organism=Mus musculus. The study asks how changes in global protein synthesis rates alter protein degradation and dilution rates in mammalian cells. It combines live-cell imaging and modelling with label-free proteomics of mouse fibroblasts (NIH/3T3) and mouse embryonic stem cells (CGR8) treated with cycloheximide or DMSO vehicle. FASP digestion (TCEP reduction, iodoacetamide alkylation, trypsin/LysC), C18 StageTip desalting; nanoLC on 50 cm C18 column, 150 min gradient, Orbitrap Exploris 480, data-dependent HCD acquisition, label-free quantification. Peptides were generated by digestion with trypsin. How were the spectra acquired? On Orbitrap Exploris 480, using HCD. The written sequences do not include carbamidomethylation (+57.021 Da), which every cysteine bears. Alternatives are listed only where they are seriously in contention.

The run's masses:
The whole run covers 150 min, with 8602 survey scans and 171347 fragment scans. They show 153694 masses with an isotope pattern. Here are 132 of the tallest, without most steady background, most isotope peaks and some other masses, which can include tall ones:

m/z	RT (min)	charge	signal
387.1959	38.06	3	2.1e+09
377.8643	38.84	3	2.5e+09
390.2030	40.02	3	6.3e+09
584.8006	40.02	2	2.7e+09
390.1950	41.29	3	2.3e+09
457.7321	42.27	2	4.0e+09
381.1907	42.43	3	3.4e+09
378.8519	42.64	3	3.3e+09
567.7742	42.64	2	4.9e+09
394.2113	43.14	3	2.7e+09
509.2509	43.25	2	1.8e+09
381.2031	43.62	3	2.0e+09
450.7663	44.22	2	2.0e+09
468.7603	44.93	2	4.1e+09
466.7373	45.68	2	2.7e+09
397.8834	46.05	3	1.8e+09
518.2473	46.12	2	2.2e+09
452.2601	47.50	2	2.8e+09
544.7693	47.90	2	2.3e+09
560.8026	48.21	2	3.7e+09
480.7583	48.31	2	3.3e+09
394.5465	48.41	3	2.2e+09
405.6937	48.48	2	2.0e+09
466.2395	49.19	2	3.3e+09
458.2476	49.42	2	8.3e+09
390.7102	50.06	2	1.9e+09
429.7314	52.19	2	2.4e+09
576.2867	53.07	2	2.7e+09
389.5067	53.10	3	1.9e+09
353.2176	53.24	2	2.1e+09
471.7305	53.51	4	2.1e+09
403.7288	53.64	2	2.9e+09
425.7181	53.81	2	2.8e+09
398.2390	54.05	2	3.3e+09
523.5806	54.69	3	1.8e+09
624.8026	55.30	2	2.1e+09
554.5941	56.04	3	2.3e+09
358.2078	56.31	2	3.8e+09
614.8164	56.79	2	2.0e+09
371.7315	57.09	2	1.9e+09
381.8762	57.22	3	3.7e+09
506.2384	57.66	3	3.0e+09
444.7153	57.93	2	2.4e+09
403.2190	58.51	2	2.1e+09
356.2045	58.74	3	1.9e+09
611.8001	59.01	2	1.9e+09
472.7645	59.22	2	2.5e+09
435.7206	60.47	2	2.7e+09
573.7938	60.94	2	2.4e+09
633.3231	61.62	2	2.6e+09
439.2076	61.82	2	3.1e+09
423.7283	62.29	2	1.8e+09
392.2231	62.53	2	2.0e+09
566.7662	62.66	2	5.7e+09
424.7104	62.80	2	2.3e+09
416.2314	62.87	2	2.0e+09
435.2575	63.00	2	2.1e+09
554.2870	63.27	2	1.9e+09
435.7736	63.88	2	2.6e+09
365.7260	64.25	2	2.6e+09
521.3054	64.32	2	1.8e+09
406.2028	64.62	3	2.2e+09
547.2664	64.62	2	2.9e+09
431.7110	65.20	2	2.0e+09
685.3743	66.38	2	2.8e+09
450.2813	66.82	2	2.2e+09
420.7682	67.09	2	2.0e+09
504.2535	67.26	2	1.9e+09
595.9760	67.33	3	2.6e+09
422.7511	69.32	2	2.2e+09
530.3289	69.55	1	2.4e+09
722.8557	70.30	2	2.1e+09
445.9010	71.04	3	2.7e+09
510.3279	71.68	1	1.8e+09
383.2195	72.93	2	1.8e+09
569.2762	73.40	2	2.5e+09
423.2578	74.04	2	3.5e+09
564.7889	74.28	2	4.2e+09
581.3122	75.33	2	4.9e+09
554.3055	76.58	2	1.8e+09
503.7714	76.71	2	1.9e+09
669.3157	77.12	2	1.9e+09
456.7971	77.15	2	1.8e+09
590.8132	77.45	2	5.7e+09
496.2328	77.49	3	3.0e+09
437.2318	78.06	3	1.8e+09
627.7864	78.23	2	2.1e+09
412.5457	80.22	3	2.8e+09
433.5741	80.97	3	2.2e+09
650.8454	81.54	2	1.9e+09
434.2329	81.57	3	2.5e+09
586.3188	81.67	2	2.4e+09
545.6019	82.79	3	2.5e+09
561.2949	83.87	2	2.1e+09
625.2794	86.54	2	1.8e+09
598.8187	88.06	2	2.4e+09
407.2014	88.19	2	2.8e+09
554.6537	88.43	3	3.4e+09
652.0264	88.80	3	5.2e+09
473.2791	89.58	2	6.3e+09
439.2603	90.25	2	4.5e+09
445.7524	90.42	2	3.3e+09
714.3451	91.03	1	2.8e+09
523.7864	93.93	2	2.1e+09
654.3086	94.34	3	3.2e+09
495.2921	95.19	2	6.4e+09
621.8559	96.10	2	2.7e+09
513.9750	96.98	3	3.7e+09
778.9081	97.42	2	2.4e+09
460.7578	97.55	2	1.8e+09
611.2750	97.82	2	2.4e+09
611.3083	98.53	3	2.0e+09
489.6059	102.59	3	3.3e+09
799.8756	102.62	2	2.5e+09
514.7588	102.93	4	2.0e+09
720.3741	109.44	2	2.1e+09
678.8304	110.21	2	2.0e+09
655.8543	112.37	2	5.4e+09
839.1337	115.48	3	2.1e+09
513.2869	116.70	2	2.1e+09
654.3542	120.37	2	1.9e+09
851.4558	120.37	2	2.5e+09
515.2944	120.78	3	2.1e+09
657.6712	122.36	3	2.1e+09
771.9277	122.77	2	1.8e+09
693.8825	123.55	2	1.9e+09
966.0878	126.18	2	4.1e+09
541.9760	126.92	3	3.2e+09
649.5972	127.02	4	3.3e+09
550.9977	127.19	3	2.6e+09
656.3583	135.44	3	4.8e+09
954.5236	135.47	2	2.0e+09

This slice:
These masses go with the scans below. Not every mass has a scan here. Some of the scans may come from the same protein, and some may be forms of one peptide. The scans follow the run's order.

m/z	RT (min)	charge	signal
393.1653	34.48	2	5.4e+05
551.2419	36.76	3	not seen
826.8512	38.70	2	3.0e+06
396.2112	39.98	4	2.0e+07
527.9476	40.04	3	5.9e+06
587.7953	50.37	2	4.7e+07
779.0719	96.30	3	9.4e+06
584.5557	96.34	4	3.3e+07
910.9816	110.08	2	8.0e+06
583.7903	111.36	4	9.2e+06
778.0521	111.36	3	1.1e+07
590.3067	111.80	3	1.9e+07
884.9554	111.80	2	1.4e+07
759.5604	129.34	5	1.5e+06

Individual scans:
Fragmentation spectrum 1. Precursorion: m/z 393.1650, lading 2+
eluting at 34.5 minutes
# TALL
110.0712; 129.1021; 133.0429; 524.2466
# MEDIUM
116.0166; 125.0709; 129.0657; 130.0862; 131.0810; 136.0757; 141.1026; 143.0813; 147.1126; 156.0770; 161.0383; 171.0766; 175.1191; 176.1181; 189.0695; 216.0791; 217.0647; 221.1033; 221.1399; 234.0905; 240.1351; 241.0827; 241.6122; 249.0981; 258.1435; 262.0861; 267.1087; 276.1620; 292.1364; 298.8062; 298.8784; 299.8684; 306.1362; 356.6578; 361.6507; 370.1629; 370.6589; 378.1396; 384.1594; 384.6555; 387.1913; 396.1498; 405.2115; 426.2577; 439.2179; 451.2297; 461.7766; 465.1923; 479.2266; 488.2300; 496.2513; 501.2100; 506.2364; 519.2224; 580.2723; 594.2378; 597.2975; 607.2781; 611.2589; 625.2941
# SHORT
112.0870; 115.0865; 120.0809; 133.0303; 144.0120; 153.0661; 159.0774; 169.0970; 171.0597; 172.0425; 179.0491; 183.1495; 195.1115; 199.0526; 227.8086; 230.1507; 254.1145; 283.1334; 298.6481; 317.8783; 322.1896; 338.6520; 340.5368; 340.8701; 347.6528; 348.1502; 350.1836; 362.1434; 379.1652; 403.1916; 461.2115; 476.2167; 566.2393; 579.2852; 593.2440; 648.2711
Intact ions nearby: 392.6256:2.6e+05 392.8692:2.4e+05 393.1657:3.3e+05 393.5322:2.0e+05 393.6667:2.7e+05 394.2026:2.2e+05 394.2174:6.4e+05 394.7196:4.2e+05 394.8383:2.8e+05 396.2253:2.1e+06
ID: no confident match

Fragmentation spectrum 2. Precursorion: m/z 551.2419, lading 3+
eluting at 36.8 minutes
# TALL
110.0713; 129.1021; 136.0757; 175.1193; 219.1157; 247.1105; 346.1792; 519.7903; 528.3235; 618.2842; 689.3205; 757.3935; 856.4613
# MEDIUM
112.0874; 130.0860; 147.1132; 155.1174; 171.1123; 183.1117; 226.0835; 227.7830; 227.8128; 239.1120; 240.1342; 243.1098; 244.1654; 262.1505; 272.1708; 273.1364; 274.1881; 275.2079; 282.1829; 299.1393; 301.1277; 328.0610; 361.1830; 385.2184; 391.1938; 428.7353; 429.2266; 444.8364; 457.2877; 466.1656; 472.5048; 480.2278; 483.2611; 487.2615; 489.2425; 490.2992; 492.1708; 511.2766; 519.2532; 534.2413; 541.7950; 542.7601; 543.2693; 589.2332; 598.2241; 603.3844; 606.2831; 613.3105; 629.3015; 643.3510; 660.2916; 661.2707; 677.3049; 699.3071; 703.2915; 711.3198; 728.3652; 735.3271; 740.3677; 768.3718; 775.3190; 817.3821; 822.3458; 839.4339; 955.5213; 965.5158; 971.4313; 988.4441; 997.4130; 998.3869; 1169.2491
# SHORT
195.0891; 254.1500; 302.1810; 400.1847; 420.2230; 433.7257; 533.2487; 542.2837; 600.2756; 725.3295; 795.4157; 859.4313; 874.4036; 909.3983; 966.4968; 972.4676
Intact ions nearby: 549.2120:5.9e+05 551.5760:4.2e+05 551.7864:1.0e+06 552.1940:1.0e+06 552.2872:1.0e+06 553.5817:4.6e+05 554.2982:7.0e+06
ID: QLENGGGSSSESQTDR
ID confidence: 90%
Alternatives: none close
Source protein: Nuclear pore complex protein Nup50 (Nup50, Q9JIH2)
Interpreted peaks: {"175.1193": "y1", "606.2831": "y5", "519.2532": "y4", "391.1938": "y3", "735.3271": "y6", "112.0874": "R-NH3 immonium", "725.3295": "b8-H2O", "909.3983": "y8"}

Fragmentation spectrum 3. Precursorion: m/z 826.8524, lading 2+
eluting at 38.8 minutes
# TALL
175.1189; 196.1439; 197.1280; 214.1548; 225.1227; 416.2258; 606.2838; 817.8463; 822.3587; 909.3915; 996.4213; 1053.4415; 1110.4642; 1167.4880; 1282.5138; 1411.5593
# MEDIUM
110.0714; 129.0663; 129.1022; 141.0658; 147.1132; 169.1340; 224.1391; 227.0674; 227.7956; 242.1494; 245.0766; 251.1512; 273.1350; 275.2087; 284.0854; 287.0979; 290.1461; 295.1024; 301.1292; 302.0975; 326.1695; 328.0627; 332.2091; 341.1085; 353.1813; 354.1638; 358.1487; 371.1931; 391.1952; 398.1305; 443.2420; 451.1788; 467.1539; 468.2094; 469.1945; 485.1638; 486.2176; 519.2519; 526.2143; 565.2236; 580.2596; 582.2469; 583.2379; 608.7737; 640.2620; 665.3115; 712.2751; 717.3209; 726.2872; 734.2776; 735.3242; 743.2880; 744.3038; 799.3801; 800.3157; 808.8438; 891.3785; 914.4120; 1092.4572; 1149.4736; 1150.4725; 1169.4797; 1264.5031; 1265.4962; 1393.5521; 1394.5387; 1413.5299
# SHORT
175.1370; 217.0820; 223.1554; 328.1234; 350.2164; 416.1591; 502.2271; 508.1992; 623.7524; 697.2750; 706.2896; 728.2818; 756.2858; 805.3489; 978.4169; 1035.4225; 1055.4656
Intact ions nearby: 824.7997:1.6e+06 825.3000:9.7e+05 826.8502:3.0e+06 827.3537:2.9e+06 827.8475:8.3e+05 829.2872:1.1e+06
Relative to scan 2, this peptide measures about 0.99 Da heavier. Shared peaks include scan 2's y1, y3, y4, y5, y6 and y8.
ID: QLEN[Deamidated]GGGSSSESQTDR
ID confidence: 99%
Alternatives: none close
Source protein: Nuclear pore complex protein Nup50 (Nup50, Q9JIH2)
Interpreted peaks: {"1167.4880": "y12", "817.8463": "parent-H2O²⁺", "214.1548": "a2", "1411.5593": "y14", "1282.5138": "y13", "909.3915": "y8", "606.2838": "y5", "1053.4415": "y10", "822.3587": "y7", "175.1189": "y1", "1110.4642": "y11", "996.4213": "y9", "225.1227": "b2-NH3", "224.1391": "b2-H2O", "242.1494": "b2", "468.2094": "b4-H2O", "735.3242": "y6", "391.1952": "y3", "354.1638": "b3-NH3", "371.1931": "b3", "353.1813": "b3-H2O", "1393.5521": "y14-H2O", "284.0854": "internal EN[Deamidated]G-H2O", "469.1945": "b4-NH3", "245.0766": "internal EN[Deamidated]", "519.2519": "y4", "526.2143": "b5-NH3", "290.1461": "y2", "1394.5387": "y14-NH3", "583.2379": "b6-NH3", "227.0674": "internal EN[Deamidated]-H2O", "302.0975": "internal EN[Deamidated]G", "640.2620": "b7-NH3", "1265.4962": "y13-NH3", "891.3785": "y8-H2O", "1150.4725": "y12-H2O M+1", "1149.4736": "y12-H2O", "486.2176": "b4", "1264.5031": "y13-H2O", "717.3209": "y6-H2O", "1092.4572": "y11-H2O", "287.0979": "internal N[Deamidated]GGG", "582.2469": "b6-H2O", "978.4169": "y9-H2O", "502.2271": "y4-NH3", "697.2750": "y14-H2O²⁺", "217.0820": "internal SE"}

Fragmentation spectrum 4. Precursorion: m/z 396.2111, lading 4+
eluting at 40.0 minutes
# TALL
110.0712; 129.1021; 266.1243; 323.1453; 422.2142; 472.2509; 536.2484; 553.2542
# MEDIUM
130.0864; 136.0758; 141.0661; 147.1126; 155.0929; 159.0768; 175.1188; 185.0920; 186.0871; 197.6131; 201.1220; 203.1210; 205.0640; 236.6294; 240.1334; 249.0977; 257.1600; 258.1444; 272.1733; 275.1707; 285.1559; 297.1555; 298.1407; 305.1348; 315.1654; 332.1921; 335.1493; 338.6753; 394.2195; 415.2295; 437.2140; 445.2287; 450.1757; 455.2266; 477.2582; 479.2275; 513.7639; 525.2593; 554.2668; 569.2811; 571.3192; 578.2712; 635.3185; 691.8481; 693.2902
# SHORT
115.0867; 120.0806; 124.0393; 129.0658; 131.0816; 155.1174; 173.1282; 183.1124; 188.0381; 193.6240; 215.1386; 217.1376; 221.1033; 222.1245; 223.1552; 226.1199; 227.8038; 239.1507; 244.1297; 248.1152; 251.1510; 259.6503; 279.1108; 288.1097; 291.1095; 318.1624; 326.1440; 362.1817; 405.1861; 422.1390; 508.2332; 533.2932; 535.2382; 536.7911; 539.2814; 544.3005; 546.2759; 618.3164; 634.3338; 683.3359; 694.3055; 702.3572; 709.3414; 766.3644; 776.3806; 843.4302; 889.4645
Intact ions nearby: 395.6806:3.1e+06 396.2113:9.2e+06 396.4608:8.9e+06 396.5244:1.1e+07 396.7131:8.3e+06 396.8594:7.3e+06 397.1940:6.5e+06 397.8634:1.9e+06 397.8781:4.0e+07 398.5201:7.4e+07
ID: KADIQHLEEDKQK
ID confidence: 99%
Alternatives: none close
Source protein: Centrosomal protein of 55 kDa (Cep55, Q8BT07)
Interpreted peaks: {"129.1021": "y1-H2O", "110.0712": "H immonium", "147.1126": "y1", "258.1444": "y2-NH3", "257.1600": "y2-H2O", "130.0864": "y1-NH3", "275.1707": "y2", "315.1654": "b3", "569.2811": "y9-NH3²⁺", "298.1407": "b3-NH3", "338.6753": "b6-NH3²⁺", "691.8481": "y11²⁺", "297.1555": "y7³⁺", "513.7639": "y8²⁺", "776.3806": "y6", "539.2814": "b5-NH3", "183.1124": "b2-NH3", "683.3359": "y11-NH3²⁺", "259.6503": "y4²⁺", "889.4645": "y7", "634.3338": "y10²⁺", "193.6240": "y3-NH3²⁺"}

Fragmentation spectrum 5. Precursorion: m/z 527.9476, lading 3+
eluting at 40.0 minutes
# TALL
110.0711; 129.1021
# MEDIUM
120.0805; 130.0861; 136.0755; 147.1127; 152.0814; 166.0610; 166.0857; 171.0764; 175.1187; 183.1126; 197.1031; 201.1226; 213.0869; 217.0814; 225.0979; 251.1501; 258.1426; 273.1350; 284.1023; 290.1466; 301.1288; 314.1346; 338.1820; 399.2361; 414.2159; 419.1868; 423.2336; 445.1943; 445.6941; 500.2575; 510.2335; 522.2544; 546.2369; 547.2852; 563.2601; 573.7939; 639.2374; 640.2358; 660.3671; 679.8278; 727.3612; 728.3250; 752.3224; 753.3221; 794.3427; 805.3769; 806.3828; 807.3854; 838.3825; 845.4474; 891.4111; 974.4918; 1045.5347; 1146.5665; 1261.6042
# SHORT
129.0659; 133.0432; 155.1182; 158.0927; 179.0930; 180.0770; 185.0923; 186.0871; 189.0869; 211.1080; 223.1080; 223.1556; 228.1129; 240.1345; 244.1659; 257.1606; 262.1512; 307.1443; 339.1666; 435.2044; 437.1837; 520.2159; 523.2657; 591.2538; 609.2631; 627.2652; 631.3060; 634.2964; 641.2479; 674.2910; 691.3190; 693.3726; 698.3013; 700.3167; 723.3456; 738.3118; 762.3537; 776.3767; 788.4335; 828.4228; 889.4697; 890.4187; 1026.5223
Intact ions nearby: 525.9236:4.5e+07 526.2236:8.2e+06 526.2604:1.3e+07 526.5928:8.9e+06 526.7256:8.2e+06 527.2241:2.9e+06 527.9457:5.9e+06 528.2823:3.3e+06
The same neutral mass as scan 4, at another charge and at about the same time. Recurring here: scan 4's y1, y6 and y7.
ID: KADIQHLEEDKQK
ID confidence: 90%
Alternatives: none close
Source protein: Centrosomal protein of 55 kDa (Cep55, Q8BT07)
Interpreted peaks: {"110.0711": "H immonium", "129.1021": "y1-H2O", "147.1127": "y1", "130.0861": "y1-NH3", "183.1126": "b2-NH3", "338.1820": "b6-H2O²⁺", "258.1426": "y2-NH3", "727.3612": "y12²⁺", "889.4697": "y7", "693.3726": "b6", "776.3767": "y6", "788.4335": "b7-H2O", "257.1606": "y2-H2O", "1026.5223": "y8"}
Another precursor seems to contribute: HSPDTAEGQLKEDR (3+, m/z 528.25): y1 175.1187, b2 225.0979, y2 290.1466, y3 419.1868, y4 547.2852, b6 609.2631, y5 660.3671, y7 845.4474, y8 974.4918, y11 1261.6042

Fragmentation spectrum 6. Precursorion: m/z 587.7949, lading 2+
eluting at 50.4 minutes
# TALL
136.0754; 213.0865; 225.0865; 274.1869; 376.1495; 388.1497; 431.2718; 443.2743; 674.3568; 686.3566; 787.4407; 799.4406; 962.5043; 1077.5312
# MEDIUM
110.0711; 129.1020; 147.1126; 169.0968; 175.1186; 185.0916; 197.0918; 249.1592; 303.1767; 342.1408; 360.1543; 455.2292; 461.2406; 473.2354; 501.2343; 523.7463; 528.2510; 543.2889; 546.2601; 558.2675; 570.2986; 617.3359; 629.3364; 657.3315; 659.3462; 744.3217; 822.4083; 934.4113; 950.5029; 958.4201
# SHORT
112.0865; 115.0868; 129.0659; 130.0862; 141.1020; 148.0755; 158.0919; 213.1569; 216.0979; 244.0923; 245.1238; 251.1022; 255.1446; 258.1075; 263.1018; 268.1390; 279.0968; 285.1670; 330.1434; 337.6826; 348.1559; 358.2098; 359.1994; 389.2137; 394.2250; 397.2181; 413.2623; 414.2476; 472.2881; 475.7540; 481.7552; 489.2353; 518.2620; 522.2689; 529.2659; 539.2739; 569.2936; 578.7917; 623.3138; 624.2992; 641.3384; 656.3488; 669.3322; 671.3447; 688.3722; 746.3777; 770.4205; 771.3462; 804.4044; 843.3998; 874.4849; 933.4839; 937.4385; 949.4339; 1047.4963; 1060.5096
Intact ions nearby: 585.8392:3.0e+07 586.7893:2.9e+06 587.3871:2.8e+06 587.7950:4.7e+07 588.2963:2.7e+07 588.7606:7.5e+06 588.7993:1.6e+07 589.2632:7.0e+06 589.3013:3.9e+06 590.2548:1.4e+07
ID: unassigned

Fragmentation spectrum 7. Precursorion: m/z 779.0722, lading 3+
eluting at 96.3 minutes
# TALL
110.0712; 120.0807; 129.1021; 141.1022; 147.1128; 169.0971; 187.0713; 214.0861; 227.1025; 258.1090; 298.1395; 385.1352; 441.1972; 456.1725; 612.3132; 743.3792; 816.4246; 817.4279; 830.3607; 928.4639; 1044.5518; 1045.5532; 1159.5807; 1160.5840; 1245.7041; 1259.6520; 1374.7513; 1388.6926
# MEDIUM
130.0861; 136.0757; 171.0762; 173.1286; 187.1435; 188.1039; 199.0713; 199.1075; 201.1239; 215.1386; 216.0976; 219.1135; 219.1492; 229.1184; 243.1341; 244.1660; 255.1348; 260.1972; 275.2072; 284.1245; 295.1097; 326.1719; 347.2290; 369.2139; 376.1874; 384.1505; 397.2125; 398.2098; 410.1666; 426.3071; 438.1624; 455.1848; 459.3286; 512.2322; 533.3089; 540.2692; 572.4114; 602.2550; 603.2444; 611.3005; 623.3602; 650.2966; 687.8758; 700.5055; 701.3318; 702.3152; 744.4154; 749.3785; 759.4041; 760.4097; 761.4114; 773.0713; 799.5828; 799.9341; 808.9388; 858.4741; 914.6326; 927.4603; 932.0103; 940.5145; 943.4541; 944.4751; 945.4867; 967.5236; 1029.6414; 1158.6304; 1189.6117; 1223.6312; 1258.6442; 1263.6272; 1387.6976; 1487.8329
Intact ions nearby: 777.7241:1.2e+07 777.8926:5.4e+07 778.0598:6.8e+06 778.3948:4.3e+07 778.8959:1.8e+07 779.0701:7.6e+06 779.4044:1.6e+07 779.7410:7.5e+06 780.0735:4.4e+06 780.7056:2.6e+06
ID: QSGEAFVELESEDDVKLALKK
ID confidence: 99%
Alternatives: none close
Source protein: Heterogeneous nuclear ribonucleoprotein F (Hnrnpf, Q9Z2X1)
Interpreted peaks: {"129.1021": "y1-H2O", "120.0807": "F immonium", "147.1128": "y1", "456.1725": "b5-NH3", "1245.7041": "y11", "385.1352": "b4-NH3", "258.1090": "internal GEA", "830.3607": "b8-H2O", "1374.7513": "y12", "130.0861": "y1-NH3", "858.4741": "y15²⁺", "602.2550": "b6-H2O", "744.4154": "y13²⁺", "808.9388": "y14²⁺", "275.2072": "y2", "603.2444": "b6-NH3", "701.3318": "b7-H2O", "687.8758": "y12²⁺", "623.3602": "y11²⁺", "572.4114": "y5", "700.5055": "y6", "1029.6414": "y9", "459.3286": "y4", "216.0976": "b2", "773.0713": "parent-H2O³⁺", "1487.8329": "y13", "188.1039": "a2", "799.5828": "y7", "199.0713": "b2-NH3", "932.0103": "y16²⁺", "702.3152": "b7-NH3", "376.1874": "internal FVE", "799.9341": "y14-H2O²⁺", "943.4541": "b9-H2O", "967.5236": "y17²⁺", "455.1848": "b5-H2O", "384.1505": "b4-H2O", "426.3071": "internal KLAL"}
Another precursor seems to contribute: APEVDVQGPEWSLK (2+, m/z 777.89): b2 169.0971, y2 260.1972, b3 298.1395, y3 347.2290, b5 512.2322, y4 533.3089, b6 611.3005, y6 759.4041, y7 816.4246

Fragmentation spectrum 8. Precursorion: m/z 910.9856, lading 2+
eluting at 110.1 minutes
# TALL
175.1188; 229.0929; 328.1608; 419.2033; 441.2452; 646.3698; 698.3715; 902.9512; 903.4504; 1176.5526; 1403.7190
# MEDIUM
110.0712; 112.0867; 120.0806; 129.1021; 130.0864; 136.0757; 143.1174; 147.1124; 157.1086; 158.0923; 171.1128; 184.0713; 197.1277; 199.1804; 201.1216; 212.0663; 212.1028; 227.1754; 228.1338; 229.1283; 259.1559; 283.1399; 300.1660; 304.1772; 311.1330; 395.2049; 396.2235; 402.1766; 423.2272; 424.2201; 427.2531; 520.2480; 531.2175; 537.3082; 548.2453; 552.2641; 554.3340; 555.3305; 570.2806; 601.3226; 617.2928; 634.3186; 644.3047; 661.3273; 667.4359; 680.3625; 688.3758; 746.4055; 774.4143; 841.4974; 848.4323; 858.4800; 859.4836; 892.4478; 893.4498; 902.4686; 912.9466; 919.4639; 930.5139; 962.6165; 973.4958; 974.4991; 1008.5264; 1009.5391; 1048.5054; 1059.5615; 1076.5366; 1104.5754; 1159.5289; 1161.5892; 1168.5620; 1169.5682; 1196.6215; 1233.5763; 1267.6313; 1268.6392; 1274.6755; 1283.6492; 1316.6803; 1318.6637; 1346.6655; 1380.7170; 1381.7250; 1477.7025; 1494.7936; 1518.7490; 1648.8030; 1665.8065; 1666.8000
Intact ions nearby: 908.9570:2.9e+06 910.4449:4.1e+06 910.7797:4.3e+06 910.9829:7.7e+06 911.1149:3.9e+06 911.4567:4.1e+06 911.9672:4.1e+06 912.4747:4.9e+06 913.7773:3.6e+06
ID: NNVLIVCVPNPPLDEK
ID confidence: 99%
Alternatives: none close
Source protein: Nuclear pore complex protein Nup50 (Nup50, Q9JIH2)
Interpreted peaks: {"328.1608": "b3", "698.3715": "y6", "229.0929": "b2", "441.2452": "b4", "129.1021": "y1-H2O", "1267.6313": "y11", "424.2201": "b4-NH3", "902.4686": "parent-NH3²⁺", "212.0663": "b2-NH3", "147.1124": "y1", "680.3625": "y6-H2O", "300.1660": "a3", "634.3186": "y11²⁺", "601.3226": "y5", "1168.5620": "y10", "554.3340": "b5", "1009.5391": "b9", "311.1330": "b3-NH3", "892.4478": "y8-NH3", "537.3082": "b5-NH3", "130.0864": "y1-NH3", "1008.5264": "y9", "1380.7170": "y12", "552.2641": "internal PPLDE"}
Another precursor seems to contribute: RFDEILEASDGIMVAR (2+, m/z 911.45): y1 175.1188, b2 304.1772, b3 419.2033, b4 548.2453, y6 646.3698, b5 661.3273, b6 774.4143, y8 848.4323, b7 903.4504, y9 919.4639, y10 1048.5054, y11 1161.5892, b10 1176.5526, b11 1233.5763, y12 1274.6755, y13 1403.7190, b13 1477.7025, y14 1518.7490, y15 1665.8065

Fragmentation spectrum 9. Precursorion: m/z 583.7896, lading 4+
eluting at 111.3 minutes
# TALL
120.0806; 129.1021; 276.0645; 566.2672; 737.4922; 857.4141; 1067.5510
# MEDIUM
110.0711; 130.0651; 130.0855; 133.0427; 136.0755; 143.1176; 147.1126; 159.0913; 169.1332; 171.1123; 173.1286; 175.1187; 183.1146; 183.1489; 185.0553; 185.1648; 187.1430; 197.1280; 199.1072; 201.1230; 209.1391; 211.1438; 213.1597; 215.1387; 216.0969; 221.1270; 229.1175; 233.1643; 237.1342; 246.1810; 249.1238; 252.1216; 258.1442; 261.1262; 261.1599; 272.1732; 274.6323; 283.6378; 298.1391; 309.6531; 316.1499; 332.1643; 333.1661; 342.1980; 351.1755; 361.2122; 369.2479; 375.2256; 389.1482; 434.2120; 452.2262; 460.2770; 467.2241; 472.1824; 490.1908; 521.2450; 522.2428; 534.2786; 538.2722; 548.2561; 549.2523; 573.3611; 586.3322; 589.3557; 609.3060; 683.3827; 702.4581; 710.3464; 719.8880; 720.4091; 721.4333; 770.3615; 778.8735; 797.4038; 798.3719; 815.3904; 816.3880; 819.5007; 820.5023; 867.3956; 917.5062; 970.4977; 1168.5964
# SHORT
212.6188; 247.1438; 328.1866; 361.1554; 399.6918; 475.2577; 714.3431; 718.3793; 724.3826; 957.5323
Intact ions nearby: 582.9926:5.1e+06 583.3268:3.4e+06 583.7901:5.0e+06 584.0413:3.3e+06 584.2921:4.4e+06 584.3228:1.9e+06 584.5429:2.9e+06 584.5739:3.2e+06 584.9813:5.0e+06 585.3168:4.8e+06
ID: HVNTNPLCDLTPIFKDYER
ID confidence: 99%
Alternatives: none close
Source protein: Nuclear pore complex protein Nup50 (Nup50, Q9JIH2)
Interpreted peaks: {"566.2672": "b5", "1067.5510": "y8", "120.0806": "F immonium", "276.0645": "internal CD", "857.4141": "y6", "110.0711": "H immonium", "534.2786": "y8²⁺", "183.1489": "internal PL-CO", "229.1175": "internal DL", "389.1482": "internal LCD", "201.1230": "internal DL-CO", "237.1342": "b2", "175.1187": "y1", "548.2561": "b5-H2O", "467.2241": "y3", "136.0755": "Y immonium", "133.0427": "C(cam) immonium", "434.2120": "b4-H2O", "211.1438": "internal PL", "283.6378": "b5²⁺", "710.3464": "y5", "1168.5964": "y9", "778.8735": "y12²⁺", "452.2262": "b4", "274.6323": "b5-H2O²⁺", "215.1387": "internal LT", "209.1391": "a2", "171.1123": "internal TP-CO", "970.4977": "y7", "197.1280": "internal LT-H2O", "351.1755": "b3", "233.1643": "internal IF-CO", "333.1661": "b3-H2O", "187.1430": "internal LT-CO", "332.1643": "b6²⁺", "261.1599": "internal IF", "216.0969": "internal NT", "199.1072": "internal TP", "538.2722": "a5", "770.3615": "y12-NH3²⁺"}

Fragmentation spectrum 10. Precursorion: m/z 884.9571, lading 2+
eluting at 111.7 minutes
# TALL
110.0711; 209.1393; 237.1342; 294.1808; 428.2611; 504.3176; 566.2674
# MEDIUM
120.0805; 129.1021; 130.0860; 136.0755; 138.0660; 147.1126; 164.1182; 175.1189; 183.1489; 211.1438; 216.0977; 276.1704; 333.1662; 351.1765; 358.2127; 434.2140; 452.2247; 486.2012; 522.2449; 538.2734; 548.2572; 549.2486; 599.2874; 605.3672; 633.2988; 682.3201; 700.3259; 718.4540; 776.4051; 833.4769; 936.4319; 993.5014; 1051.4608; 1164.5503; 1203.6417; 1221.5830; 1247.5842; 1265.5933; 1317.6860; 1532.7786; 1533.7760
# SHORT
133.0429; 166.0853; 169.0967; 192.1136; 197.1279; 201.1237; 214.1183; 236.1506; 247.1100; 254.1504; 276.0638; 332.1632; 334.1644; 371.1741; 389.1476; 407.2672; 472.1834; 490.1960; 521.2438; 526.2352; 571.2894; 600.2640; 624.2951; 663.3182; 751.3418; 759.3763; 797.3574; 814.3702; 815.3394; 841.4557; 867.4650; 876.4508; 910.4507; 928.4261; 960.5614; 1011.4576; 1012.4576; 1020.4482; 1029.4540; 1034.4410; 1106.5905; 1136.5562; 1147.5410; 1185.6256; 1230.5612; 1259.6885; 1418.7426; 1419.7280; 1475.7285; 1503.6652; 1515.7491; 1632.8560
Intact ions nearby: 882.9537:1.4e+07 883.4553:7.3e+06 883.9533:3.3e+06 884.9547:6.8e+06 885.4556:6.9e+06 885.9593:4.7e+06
Relative to scan 9, this peptide measures about 563.23 Da lighter. Shared peaks include scan 9's b2, b3, b4 and b5. Shifted by that mass: scan 9's y5 to 147.1126 (y1 here), y6 to 294.1808 (y2 here), y7 to 407.2672 (y3 here), y8 to 504.3176 (y4 here), y9 to 605.3672 (y5 here).
ID: HVNTNPLCDLTPIFK
ID confidence: 99%
Alternatives: none close
Source protein: Nuclear pore complex protein Nup50 (Nup50, Q9JIH2)
Interpreted peaks: {"209.1393": "a2", "504.3176": "y4", "110.0711": "H immonium", "237.1342": "b2", "294.1808": "y2", "566.2674": "b5", "1203.6417": "y10", "333.1662": "b3-H2O", "129.1021": "y1-H2O", "147.1126": "y1", "1051.4608": "b9", "183.1489": "internal PL-CO", "211.1438": "internal PL", "120.0805": "F immonium", "486.2012": "internal PLCD", "1533.7760": "y13 M+1", "1532.7786": "y13", "1265.5933": "b11", "1247.5842": "b11-H2O", "605.3672": "y5", "776.4051": "b7", "548.2572": "b5-H2O", "130.0860": "y1-NH3", "1164.5503": "b10", "351.1765": "b3", "358.2127": "internal PIF", "276.1704": "y2-H2O", "434.2140": "b4-H2O", "993.5014": "y8", "718.4540": "y6", "452.2247": "b4", "633.2988": "b11²⁺", "936.4319": "b8", "833.4769": "y7", "1317.6860": "y11", "599.2874": "internal PLCDL", "216.0977": "internal NT", "538.2734": "a5", "276.0638": "internal CD", "1418.7426": "y12", "624.2951": "b11-H2O²⁺", "371.1741": "internal PLC", "407.2672": "y3", "1136.5562": "a10", "389.1476": "internal LCD", "490.1960": "internal CDLT", "133.0429": "C(cam) immonium", "1515.7491": "y13-NH3", "759.3763": "b7-NH3", "1475.7285": "b13", "663.3182": "b6", "526.2352": "b9²⁺", "1106.5905": "y9", "1185.6256": "y10-H2O", "1034.4410": "b9-NH3", "214.1183": "internal VN"}

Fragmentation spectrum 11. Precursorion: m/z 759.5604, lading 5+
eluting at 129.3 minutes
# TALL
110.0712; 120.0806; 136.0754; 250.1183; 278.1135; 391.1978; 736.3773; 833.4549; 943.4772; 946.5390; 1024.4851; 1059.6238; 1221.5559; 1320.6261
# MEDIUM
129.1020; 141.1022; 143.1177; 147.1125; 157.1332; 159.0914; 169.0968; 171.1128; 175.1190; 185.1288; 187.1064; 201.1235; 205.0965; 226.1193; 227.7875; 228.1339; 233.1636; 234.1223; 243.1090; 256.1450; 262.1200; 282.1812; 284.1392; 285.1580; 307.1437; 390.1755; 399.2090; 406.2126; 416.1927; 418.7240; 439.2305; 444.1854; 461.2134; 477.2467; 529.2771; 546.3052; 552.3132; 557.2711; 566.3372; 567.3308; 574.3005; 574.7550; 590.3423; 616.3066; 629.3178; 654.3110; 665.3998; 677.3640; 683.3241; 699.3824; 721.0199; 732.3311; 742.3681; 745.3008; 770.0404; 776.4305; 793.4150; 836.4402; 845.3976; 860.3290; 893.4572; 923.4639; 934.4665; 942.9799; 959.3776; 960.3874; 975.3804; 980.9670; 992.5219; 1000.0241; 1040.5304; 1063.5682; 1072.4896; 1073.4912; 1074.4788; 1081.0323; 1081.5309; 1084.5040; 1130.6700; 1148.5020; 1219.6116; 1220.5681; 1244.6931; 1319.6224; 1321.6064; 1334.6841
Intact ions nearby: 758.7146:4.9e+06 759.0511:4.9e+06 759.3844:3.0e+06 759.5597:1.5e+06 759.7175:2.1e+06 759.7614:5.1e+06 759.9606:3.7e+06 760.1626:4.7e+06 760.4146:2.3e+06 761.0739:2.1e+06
ID: GLPWSCSIEDVQNFLSDCTIHDGVAGVHFIYTR
ID confidence: 90%
Alternatives: none close
Source protein: Heterogeneous nuclear ribonucleoprotein F (Hnrnpf, Q9Z2X1)
Interpreted peaks: {"120.0806": "F immonium", "110.0712": "H immonium", "1024.4851": "y18²⁺", "1221.5559": "b21-H2O²⁺", "136.0754": "Y immonium", "736.3773": "y13²⁺", "683.3241": "y18³⁺", "699.3824": "y5", "143.1177": "a2", "721.0199": "y19³⁺", "836.4402": "y6", "228.1339": "internal GVA", "1081.5309": "y19²⁺ M+1", "418.7240": "y6²⁺", "1063.5682": "y9", "552.3132": "y4", "171.1128": "b2", "175.1190": "y1", "159.0914": "W immonium", "1081.0323": "y19²⁺", "923.4639": "y16²⁺", "992.5219": "y8", "1334.6841": "y12", "439.2305": "y3", "770.0404": "y20³⁺", "654.3110": "y17³⁺", "285.1580": "internal GVAG", "980.9670": "y17²⁺"}
Another precursor seems to contribute: FGANAILGVSLAVCK (2+, m/z 760.42): y1 147.1125, b2 205.0965, y2 307.1437, b4 390.1755, y3 406.2126, b5 461.2134, y4 477.2467, b6 574.3005, y6 677.3640, y7 776.4305, y8 833.4549, y9 946.5390, y10 1059.6238

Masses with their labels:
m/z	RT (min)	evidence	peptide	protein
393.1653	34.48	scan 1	unknown	-
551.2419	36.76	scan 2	QLENGGGSSSESQTDR	Nup50
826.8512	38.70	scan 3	QLEN[Deamidated]GGGSSSESQTDR	Nup50
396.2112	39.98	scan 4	KADIQHLEEDKQK	Cep55
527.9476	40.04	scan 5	KADIQHLEEDKQK	Cep55
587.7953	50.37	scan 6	unknown	-
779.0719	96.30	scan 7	QSGEAFVELESEDDVKLALKK	Hnrnpf
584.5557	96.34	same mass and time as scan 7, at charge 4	QSGEAFVELESEDDVKLALKK	Hnrnpf
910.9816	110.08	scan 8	NNVLIVCVPNPPLDEK	Nup50
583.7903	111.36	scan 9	HVNTNPLCDLTPIFKDYER	Nup50
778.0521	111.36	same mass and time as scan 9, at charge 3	HVNTNPLCDLTPIFKDYER	Nup50
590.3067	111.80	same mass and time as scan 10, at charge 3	HVNTNPLCDLTPIFK	Nup50
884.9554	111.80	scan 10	HVNTNPLCDLTPIFK	Nup50
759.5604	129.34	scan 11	GLPWSCSIEDVQNFLSDCTIHDGVAGVHFIYTR	Hnrnpf

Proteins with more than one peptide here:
- Scans 2, 3, 8, 9 and 10: 4 peptides of Nuclear pore complex protein Nup50 (Nup50, Q9JIH2). These scans cover residues 173-191, 199-214 and 420-435 of its 466 residues.
- Scans 7 and 11: 2 peptides of Heterogeneous nuclear ribonucleoprotein F (Hnrnpf, Q9Z2X1). These scans cover residues 17-49 and 53-73 of its 415 residues.